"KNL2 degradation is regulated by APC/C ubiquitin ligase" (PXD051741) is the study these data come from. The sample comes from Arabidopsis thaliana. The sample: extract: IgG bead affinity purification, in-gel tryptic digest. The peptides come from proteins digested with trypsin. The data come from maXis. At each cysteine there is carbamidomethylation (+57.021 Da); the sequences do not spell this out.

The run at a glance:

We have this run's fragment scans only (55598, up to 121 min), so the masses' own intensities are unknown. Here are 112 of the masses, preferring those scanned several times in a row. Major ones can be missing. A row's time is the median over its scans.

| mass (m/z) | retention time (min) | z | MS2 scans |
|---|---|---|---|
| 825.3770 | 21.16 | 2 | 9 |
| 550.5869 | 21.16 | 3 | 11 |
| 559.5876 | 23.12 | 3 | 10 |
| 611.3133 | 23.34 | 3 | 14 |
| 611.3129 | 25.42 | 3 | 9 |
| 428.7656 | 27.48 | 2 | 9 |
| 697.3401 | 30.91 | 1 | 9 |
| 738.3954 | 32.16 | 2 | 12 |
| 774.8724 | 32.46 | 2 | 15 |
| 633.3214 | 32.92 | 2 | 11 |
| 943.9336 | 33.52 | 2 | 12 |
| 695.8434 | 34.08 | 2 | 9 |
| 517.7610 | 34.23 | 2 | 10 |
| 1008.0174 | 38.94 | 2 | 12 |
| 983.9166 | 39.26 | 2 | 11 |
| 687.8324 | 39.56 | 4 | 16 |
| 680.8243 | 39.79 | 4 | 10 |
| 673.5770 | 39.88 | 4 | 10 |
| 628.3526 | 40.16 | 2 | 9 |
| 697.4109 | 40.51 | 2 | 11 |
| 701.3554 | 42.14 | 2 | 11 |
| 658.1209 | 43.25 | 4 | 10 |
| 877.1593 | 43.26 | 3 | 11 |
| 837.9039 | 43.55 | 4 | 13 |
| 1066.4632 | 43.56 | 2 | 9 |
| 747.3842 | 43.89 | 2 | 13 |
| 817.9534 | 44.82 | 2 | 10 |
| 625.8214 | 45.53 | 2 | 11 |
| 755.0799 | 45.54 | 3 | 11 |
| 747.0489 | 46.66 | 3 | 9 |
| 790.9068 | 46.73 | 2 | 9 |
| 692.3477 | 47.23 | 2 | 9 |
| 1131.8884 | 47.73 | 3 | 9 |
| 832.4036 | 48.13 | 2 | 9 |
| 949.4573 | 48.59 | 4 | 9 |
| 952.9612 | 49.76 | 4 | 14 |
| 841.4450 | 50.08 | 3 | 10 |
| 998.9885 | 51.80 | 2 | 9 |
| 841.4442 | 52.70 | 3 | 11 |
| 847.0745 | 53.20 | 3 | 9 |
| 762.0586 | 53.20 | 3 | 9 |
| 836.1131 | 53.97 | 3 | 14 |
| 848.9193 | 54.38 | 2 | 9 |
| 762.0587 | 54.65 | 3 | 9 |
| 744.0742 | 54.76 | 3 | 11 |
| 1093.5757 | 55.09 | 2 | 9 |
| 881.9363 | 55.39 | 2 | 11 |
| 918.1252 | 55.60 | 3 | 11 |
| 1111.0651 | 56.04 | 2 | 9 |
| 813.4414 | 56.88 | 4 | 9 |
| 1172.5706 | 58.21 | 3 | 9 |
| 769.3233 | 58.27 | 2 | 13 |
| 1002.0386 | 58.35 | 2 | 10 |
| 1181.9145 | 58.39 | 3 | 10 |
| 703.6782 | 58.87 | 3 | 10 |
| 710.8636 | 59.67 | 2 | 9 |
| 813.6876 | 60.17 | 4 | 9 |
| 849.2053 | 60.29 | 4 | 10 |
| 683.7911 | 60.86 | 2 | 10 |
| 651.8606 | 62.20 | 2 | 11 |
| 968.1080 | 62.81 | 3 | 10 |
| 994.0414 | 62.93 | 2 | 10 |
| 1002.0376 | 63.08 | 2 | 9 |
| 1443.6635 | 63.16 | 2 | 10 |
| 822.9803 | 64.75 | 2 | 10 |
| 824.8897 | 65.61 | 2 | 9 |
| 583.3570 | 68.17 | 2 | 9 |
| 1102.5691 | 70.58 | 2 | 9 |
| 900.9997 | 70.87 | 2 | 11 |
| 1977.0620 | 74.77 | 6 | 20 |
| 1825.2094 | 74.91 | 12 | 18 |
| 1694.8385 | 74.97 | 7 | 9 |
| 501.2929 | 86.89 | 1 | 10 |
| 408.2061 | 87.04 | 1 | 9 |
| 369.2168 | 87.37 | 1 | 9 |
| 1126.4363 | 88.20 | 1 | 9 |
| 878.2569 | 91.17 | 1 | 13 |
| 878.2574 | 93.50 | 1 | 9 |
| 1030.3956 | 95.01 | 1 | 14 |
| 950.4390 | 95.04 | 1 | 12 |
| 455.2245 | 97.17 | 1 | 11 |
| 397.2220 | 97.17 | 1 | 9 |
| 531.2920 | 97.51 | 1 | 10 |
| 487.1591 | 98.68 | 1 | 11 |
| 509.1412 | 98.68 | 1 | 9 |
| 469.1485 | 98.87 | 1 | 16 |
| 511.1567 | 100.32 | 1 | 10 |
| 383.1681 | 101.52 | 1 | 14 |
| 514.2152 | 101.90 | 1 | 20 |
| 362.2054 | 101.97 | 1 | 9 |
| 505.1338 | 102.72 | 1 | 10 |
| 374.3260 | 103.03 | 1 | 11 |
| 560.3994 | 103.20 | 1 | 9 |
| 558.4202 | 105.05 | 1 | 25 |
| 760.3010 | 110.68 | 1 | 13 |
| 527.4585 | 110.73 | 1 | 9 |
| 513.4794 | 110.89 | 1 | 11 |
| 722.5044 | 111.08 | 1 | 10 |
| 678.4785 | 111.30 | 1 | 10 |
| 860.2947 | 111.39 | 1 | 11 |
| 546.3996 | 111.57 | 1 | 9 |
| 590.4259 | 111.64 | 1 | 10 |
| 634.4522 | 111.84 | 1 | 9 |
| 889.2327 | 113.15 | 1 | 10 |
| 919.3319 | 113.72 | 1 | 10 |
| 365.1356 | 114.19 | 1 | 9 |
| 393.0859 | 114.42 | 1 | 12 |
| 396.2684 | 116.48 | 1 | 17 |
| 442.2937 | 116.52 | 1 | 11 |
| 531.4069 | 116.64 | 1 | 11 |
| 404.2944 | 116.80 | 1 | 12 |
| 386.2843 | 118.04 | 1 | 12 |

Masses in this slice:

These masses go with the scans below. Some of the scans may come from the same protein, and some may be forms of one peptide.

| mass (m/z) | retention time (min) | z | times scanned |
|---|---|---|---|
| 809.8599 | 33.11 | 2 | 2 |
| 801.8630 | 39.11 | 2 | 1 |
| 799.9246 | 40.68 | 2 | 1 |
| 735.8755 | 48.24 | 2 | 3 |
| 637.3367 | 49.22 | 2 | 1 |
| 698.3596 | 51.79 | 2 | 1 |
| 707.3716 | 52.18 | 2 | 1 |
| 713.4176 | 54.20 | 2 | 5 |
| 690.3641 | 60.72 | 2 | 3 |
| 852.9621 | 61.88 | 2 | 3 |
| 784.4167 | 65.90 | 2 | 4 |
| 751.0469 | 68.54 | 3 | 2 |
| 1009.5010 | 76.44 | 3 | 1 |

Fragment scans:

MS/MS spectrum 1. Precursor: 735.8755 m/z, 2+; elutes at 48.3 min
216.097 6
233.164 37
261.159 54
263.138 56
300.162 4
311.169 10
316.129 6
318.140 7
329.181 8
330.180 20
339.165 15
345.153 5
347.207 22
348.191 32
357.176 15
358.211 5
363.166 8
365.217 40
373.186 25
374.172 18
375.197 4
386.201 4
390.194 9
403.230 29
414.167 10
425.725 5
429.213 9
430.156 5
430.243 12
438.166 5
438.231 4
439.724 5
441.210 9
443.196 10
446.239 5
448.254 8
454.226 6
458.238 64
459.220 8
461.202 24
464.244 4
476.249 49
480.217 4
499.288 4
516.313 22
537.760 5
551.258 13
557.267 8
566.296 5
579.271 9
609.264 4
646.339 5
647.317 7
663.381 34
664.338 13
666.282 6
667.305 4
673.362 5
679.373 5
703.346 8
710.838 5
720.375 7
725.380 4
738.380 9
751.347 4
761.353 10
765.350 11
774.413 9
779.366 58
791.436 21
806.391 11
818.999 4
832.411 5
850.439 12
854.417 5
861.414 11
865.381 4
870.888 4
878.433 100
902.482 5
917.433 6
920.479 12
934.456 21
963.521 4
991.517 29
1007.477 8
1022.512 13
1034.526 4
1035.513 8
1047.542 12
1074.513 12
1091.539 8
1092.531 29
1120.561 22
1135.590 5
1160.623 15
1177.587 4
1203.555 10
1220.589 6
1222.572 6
Ions assigned:
b3-H2O 318.140
y3 438.231
y4 566.296
y5 679.373
y8 1022.512
y9 1135.590
Shortlist:
  FSTIDEVLQYQK - probable
Source protein: Pentatricopeptide repeat-containing protein At3g13150 (At3g13150, Q9LK58)

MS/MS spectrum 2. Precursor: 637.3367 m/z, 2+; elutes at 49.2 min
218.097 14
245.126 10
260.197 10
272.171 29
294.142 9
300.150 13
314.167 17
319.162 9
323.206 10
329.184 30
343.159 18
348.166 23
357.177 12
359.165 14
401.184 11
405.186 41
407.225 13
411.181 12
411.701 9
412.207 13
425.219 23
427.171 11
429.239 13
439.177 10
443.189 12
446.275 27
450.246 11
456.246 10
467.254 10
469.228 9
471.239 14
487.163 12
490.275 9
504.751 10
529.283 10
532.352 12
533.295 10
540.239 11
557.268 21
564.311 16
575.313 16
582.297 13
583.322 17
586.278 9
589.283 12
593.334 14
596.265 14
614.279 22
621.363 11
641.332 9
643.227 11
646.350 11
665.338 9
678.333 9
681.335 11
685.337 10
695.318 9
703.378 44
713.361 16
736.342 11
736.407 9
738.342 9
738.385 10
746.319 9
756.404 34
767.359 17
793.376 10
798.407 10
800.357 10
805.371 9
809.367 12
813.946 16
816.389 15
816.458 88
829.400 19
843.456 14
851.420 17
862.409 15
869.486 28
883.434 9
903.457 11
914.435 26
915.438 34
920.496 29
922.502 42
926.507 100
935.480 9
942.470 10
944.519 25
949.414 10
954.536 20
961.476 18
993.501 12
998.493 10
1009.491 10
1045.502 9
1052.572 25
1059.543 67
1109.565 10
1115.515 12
Ions assigned:
b3 348.166
b4 405.186
y5 593.334
b6 681.335
y6-H2O 738.385
y6 756.404
y7 869.486
y8 926.507
Shortlist:
  [Gln->pyro-Glu]-QVHGLYSAFIR - probable
Source protein: Pentatricopeptide repeat-containing protein At3g13150 (At3g13150, Q9LK58)
Further peaks fit a co-eluting peptide: VIDGAIGAEWLK [z=2] - y2 260.197, y3 446.275, b5 456.246, y4 575.313, y5 646.350, y6 703.378, y7 816.458, y9 944.519, y10 1059.543

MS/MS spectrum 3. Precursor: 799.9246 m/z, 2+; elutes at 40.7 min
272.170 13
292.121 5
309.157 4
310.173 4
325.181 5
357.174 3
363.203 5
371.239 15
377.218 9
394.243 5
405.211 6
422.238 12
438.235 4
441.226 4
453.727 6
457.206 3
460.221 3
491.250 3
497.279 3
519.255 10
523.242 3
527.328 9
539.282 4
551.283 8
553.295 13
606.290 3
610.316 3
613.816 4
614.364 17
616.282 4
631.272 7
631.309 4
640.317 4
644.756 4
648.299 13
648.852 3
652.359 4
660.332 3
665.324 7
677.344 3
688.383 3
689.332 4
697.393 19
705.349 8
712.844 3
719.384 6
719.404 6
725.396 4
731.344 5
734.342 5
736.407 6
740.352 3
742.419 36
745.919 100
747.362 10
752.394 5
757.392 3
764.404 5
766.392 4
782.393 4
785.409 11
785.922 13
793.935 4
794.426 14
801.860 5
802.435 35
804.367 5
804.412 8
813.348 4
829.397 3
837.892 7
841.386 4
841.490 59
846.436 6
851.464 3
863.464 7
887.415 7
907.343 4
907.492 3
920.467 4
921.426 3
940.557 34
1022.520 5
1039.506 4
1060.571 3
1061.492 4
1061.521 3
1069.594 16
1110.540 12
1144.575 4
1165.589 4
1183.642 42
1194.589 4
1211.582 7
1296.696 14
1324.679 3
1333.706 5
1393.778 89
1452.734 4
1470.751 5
Ions assigned:
b3 363.203
y3 438.235
y10-NH3++ 610.316
b7-NH3 804.367
y7 907.492
b8 920.467
y8 1022.520
b10-NH3 1144.575
b11 1324.679
b12 1452.734
y12 1470.751
Shortlist:
  KFSTIDEVLQYQK - probable
Source protein: Pentatricopeptide repeat-containing protein At3g13150 (At3g13150, Q9LK58)

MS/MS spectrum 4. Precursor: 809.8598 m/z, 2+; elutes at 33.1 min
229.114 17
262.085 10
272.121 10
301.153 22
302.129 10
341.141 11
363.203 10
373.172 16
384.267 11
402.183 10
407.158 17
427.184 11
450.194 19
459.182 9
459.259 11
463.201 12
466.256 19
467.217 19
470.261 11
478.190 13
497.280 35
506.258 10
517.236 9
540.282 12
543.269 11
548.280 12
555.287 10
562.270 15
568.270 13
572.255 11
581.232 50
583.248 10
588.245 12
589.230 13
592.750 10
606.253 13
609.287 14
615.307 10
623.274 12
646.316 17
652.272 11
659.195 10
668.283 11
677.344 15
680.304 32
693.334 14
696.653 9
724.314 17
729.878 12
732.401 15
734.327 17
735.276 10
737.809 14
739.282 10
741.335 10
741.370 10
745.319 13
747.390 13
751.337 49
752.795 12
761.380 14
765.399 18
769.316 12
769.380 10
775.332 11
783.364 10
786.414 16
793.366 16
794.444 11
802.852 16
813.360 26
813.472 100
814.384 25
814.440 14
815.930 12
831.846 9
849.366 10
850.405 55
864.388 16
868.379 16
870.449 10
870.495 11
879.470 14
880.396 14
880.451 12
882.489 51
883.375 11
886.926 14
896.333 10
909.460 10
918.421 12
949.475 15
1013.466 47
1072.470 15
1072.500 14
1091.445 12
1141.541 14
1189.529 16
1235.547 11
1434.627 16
Ions assigned:
b4 407.158
a5 450.194
b5 478.190
y5-CH4SO 517.236
y10-H2O++ 562.270
y5 581.232
b6-H2O 588.245
b6-NH3 589.230
b6 606.253
y6 680.304
y7 751.337
b7 769.316
y8 850.405
b8 868.379
y9-CH4SO 949.475
y9 1013.466
y10 1141.541
Shortlist:
  FGSDAQYVAVGSM[Oxidation]DR - confident
Source protein: Pre-mRNA-processing factor 19 homolog 2 (PRP19B, O22785)

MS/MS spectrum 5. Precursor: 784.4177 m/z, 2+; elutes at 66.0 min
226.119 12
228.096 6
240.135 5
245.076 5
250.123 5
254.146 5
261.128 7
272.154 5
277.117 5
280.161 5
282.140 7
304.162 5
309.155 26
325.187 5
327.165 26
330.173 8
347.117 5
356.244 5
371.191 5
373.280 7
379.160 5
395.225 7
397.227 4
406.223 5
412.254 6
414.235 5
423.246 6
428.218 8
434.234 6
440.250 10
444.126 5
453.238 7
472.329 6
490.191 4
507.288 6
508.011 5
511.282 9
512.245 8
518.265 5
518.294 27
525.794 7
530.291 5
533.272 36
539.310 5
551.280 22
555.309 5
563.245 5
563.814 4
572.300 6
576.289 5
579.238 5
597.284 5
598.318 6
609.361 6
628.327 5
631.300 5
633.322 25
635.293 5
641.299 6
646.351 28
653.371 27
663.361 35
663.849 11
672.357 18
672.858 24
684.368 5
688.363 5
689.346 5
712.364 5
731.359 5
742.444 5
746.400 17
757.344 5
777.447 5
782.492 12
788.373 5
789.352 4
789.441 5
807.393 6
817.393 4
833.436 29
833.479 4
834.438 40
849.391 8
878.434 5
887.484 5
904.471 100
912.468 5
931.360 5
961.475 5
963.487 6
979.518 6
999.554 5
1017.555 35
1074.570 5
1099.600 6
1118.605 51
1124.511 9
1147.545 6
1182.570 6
Ions assigned:
int. PQ 226.119
y2 304.162
int. PQT-H2O 309.155
int. PQT 327.165
int. QTLA 414.235
int. IPQT 440.250
y4 518.294
b5-H2O 533.272
b5 551.280
int. PQTLAS 598.318
y5 633.322
b6-H2O 646.351
y12-H2O++ 663.361
y12-NH3++ 663.849
y12++ 672.357
y12++ iso1 672.858
y6 746.400
y7 833.436
y8 904.471
y9-H2O 999.554
y9 1017.555
y10 1118.605
Shortlist:
  [Gln->pyro-Glu]-QIPQTLASIDTLER - confident
Source protein: Pre-mRNA-processing factor 19 homolog 2 (PRP19B, O22785)

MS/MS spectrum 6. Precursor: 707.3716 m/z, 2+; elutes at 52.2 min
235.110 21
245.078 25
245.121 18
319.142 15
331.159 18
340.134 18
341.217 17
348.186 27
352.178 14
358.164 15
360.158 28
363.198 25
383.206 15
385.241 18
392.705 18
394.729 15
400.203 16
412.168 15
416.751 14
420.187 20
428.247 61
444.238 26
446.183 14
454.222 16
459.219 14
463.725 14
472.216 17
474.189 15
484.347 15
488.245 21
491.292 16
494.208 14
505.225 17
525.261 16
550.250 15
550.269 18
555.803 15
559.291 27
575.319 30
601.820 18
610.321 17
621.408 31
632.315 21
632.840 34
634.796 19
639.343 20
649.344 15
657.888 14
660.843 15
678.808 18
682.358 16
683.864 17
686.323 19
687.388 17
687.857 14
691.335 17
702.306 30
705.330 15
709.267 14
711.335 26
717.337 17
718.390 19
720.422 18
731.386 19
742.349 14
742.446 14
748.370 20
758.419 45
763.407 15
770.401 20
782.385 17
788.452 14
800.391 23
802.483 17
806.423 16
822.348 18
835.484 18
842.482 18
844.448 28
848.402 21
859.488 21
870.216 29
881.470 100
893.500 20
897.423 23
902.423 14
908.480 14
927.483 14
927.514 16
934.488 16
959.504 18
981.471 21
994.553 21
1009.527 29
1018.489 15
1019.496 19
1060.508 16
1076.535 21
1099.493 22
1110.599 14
Ions assigned:
b2 235.110
y3-NH3 331.159
y3 348.186
b4 420.187
y5 610.321
y8 881.470
y9 994.553
Shortlist:
  SFNALLSAYVNSK - probable
Source protein: Pentatricopeptide repeat-containing protein At3g13150 (At3g13150, Q9LK58)

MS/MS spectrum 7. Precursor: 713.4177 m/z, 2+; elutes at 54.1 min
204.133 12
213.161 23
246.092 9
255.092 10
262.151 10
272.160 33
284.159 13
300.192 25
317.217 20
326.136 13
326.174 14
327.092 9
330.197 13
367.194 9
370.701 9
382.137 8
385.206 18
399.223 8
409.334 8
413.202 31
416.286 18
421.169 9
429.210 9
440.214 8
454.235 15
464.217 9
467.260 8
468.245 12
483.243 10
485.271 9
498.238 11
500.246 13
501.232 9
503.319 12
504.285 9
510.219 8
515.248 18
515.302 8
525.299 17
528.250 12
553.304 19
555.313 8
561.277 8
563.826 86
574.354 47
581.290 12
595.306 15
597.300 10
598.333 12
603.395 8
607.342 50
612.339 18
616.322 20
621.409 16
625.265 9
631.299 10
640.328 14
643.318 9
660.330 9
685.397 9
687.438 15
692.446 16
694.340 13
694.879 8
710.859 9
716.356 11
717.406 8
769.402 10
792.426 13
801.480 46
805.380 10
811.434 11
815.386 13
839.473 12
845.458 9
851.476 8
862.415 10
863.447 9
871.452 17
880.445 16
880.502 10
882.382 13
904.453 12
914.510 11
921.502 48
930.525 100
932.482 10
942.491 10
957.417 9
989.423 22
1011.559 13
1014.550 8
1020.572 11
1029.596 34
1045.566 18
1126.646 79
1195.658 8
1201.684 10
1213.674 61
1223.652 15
Ions assigned:
y2 204.133
b2 213.161
int. IAS 272.160
int. VSP 284.159
b3 300.192
y3 317.217
int. SPVE 413.202
y4 416.286
int. PVEN 440.214
y5 503.319
y10++ 515.302
y11-NH3++ 555.313
y11++ 563.826
y6 574.354
y12-H2O++ 598.333
y12++ 607.342
y7 687.438
y8 801.480
y9 930.525
y10 1029.596
y11 1126.646
y12-H2O 1195.658
y12 1213.674
Shortlist:
  LVSPVENIASVIGK - confident
Source protein: Uncharacterized protein F8M21_160 (F8M21_160, Q9LXF5)

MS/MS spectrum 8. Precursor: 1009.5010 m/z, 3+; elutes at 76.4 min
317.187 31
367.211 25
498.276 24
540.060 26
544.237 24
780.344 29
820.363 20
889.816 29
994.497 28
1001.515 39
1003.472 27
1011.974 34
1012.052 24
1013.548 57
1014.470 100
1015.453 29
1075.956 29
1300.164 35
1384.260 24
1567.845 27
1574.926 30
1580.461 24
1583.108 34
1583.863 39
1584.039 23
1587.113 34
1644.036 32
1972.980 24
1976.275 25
Ions assigned: none made
Shortlist: unknown

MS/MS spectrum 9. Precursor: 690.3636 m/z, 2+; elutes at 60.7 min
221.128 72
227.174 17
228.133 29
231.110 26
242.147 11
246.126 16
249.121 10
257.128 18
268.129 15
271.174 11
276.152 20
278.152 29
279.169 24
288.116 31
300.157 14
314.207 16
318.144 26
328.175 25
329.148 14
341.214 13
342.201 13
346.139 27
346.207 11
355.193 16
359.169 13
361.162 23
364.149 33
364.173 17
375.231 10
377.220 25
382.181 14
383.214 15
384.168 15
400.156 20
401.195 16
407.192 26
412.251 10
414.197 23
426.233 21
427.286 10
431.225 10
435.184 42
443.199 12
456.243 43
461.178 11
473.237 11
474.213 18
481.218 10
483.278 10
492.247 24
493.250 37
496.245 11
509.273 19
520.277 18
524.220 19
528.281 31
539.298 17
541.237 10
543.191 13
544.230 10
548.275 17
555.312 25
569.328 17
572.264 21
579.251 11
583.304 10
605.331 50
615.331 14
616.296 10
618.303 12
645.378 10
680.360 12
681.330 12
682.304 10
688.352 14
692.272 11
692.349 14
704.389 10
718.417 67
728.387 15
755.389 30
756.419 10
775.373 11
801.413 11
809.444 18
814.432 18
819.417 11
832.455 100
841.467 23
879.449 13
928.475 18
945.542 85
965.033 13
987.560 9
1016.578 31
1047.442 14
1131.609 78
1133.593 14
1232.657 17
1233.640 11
Ions assigned:
a2 221.128
b2-H2O 231.110
b2 249.121
y2 278.152
int. TDA 288.116
int. LID 342.201
b3-H2O 346.139
b3 364.149
y3 377.220
a4 407.192
int. ALNL 412.251
int. DALN 414.197
b4 435.184
int. NLID 456.243
y4 492.247
a5 520.277
b5 548.275
y5 605.331
y6 718.417
y7 832.455
y8 945.542
y9 1016.578
y10 1131.609
y11 1232.657
Shortlist:
  FTDALNLIDVMK - confident
Source protein: Pentatricopeptide repeat-containing protein At3g13150 (At3g13150, Q9LK58)

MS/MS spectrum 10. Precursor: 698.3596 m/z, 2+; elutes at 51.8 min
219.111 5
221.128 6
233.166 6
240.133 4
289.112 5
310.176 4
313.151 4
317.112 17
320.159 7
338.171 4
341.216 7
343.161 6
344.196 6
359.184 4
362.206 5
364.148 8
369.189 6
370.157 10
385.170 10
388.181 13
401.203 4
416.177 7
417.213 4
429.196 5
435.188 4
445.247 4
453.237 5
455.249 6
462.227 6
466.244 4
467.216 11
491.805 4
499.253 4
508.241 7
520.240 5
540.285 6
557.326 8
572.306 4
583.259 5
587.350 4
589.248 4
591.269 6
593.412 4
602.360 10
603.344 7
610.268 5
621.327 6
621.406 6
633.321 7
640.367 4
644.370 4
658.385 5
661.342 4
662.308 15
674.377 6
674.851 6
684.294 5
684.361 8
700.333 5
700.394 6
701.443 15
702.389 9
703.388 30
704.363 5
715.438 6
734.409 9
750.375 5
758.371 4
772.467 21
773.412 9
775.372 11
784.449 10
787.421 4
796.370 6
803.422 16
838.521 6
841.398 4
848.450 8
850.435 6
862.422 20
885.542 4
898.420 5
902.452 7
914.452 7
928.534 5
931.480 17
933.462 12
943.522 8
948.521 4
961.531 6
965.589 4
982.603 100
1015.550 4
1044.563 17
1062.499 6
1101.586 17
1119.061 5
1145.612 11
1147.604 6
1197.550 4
Against scan 9, this peptide measures about 15.99 Da heavier. The peaks in common include that scan's b3 and b4. Shifted by that mass: that scan's y4 to 508.241, y5 to 621.327, y6 to 734.409, y7 to 848.450, y8 to 961.531.
Ions assigned:
a2 221.128
b3 364.148
b4 435.188
y4 508.241
y5-CH4SO 557.326
y5 621.327
b6 662.308
y6 734.409
b7-NH3 758.371
y7-CH4SO 784.449
y7 848.450
y8-H2O 943.522
y8 961.531
y9-NH3 1015.550
y10 1147.604
Shortlist:
  FTDALNLIDVM[Oxidation]K - probable
Source protein: Pentatricopeptide repeat-containing protein At3g13150 (At3g13150, Q9LK58)

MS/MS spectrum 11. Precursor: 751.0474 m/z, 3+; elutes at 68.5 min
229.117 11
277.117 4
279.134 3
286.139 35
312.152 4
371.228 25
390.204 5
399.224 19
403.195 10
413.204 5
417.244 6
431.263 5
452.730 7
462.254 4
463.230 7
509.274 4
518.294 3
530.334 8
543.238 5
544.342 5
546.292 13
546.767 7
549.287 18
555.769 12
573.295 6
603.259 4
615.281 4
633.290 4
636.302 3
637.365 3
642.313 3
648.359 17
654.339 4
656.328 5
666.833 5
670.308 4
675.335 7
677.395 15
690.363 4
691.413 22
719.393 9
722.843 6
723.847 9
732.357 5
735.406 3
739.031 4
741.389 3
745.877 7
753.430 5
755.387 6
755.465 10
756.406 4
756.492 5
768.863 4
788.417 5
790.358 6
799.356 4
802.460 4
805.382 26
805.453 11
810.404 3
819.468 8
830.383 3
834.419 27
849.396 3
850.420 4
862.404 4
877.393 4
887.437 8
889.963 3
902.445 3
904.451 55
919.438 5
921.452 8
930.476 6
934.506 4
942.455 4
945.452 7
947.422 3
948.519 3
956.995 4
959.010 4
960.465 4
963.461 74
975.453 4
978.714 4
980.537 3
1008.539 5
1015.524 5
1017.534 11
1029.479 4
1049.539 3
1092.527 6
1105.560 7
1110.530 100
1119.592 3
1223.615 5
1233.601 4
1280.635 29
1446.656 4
Ions assigned: none made
Shortlist: no confident match

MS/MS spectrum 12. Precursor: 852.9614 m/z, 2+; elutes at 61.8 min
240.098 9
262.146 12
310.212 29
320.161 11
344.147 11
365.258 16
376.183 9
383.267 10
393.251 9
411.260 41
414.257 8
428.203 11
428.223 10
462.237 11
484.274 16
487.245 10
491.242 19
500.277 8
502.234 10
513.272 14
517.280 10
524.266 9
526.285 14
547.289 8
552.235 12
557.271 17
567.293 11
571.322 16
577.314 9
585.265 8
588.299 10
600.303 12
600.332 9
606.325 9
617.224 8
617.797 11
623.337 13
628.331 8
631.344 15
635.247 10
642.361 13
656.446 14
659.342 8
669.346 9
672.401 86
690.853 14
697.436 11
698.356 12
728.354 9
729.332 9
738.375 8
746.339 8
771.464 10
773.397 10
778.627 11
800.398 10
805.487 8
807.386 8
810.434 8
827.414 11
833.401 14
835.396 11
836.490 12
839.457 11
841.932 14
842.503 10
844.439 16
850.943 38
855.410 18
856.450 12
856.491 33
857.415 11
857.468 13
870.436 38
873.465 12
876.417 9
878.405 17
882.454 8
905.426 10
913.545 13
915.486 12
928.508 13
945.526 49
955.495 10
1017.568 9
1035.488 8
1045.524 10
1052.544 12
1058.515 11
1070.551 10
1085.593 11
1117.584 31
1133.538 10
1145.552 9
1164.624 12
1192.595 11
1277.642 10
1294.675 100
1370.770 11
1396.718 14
Ions assigned:
b3 310.212
b4-H2O 393.251
b4 411.260
y5 606.325
b6 623.337
y12++ 698.356
p-NH3++ 844.439
y7 870.436
y11-NH3 1277.642
y11 1294.675
Shortlist:
  [Delta:H(2)C(2)]-LGITPDLVTYNTMIK - possible
Source protein: Pentatricopeptide repeat-containing protein At3g13150 (At3g13150, Q9LK58), if the peptide is right

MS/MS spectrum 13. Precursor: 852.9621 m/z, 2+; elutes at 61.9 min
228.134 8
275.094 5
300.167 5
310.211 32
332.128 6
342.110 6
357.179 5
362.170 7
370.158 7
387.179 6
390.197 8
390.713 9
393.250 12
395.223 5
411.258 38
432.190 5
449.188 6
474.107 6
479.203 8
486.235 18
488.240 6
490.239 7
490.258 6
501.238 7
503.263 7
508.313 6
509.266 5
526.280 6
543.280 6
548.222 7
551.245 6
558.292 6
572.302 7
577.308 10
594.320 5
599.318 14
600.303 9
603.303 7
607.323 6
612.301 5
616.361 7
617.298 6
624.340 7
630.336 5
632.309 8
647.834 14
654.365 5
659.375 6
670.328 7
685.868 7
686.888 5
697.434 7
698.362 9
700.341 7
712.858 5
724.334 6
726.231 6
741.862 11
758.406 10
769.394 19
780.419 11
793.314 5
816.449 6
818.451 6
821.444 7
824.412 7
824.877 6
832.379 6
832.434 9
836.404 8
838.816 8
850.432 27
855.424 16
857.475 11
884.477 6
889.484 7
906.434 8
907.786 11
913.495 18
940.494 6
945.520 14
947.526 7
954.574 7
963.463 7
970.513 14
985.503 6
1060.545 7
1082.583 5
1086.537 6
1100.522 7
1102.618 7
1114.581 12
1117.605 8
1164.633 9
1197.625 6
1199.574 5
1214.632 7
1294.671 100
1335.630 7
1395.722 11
Ions assigned:
b3 310.211
b4-H2O 393.250
b4 411.258
b5 508.313
y10++ 599.318
y11++ 647.834
y12++ 698.362
y6 769.394
y9 1082.583
y10 1197.625
y11 1294.671
y12 1395.722
Shortlist:
  [Delta:H(2)C(2)]-LGITPDLVTYNTMIK - unlikely
Source protein: Pentatricopeptide repeat-containing protein At3g13150 (At3g13150, Q9LK58), if the peptide is right

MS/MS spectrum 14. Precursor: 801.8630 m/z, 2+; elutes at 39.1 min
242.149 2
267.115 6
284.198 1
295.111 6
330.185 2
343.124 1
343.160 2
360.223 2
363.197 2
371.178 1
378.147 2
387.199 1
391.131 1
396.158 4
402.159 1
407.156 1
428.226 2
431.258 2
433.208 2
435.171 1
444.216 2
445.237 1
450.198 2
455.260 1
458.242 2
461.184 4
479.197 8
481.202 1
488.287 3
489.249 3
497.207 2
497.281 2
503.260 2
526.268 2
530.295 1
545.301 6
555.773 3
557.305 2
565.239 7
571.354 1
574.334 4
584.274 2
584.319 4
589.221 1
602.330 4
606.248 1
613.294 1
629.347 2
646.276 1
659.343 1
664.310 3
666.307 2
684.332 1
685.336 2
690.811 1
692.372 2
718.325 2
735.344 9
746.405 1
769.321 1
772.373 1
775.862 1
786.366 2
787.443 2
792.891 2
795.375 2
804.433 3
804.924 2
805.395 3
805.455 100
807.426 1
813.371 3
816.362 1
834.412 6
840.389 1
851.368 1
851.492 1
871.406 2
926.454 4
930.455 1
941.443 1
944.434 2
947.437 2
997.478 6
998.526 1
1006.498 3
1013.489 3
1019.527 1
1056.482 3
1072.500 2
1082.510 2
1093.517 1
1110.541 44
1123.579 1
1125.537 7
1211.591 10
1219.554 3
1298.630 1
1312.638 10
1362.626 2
Compared with scan 4, the neutral mass is about 15.99 Da lighter. The peaks in common include scan 4's b4, b6 and b7. Moved by the same mass: that scan's y5 to 565.239, y6 to 664.310, y7 to 735.344, y8 to 834.412, y9 to 997.478.
Ions assigned:
b4 407.156
y5 565.239
b6-NH3 589.221
b6 606.248
y6 664.310
y13-H2O++ 690.811
y7-NH3 718.325
y7 735.344
b7 769.321
y8 834.412
y9 997.478
y10 1125.537
Shortlist:
  FGSDAQYVAVGSMDR - probable
Source protein: Pre-mRNA-processing factor 19 homolog 2 (PRP19B, O22785)

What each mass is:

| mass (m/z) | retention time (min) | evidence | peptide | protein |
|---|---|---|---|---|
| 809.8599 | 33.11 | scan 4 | FGSDAQYVAVGSM[Oxidation]DR | PRP19B |
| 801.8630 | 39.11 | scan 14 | FGSDAQYVAVGSMDR | PRP19B |
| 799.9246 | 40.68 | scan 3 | KFSTIDEVLQYQK | At3g13150 |
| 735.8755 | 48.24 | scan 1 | FSTIDEVLQYQK | At3g13150 |
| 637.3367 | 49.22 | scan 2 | [Gln->pyro-Glu]-QVHGLYSAFIR | At3g13150 |
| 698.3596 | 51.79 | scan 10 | FTDALNLIDVM[Oxidation]K | At3g13150 |
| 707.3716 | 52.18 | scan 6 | SFNALLSAYVNSK | At3g13150 |
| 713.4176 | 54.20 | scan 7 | LVSPVENIASVIGK | Uncharacterized protein F8M21_160 (Q9LXF5) |
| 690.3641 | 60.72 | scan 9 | FTDALNLIDVMK | At3g13150 |
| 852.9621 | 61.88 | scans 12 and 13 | [Delta:H(2)C(2)]-LGITPDLVTYNTMIK (only a guess) | At3g13150, if the peptide is right |
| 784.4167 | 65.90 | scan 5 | [Gln->pyro-Glu]-QIPQTLASIDTLER | PRP19B |
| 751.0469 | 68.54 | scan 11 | no label | - |
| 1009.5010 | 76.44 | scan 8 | no label | - |

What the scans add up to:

- Scans 1, 2, 3, 6, 9 and 10: 5 peptides of Pentatricopeptide repeat-containing protein At3g13150 (At3g13150, Q9LK58). These scans cover residues 85-95, 102-114, 159-171 and 279-290 of its 551 residues. Scans 12 and 13 may belong here too.
- Scans 4, 5 and 14: 2 peptides of Pre-mRNA-processing factor 19 homolog 2 (PRP19B, O22785). These scans cover residues 195-208 and 488-502 of its 525 residues.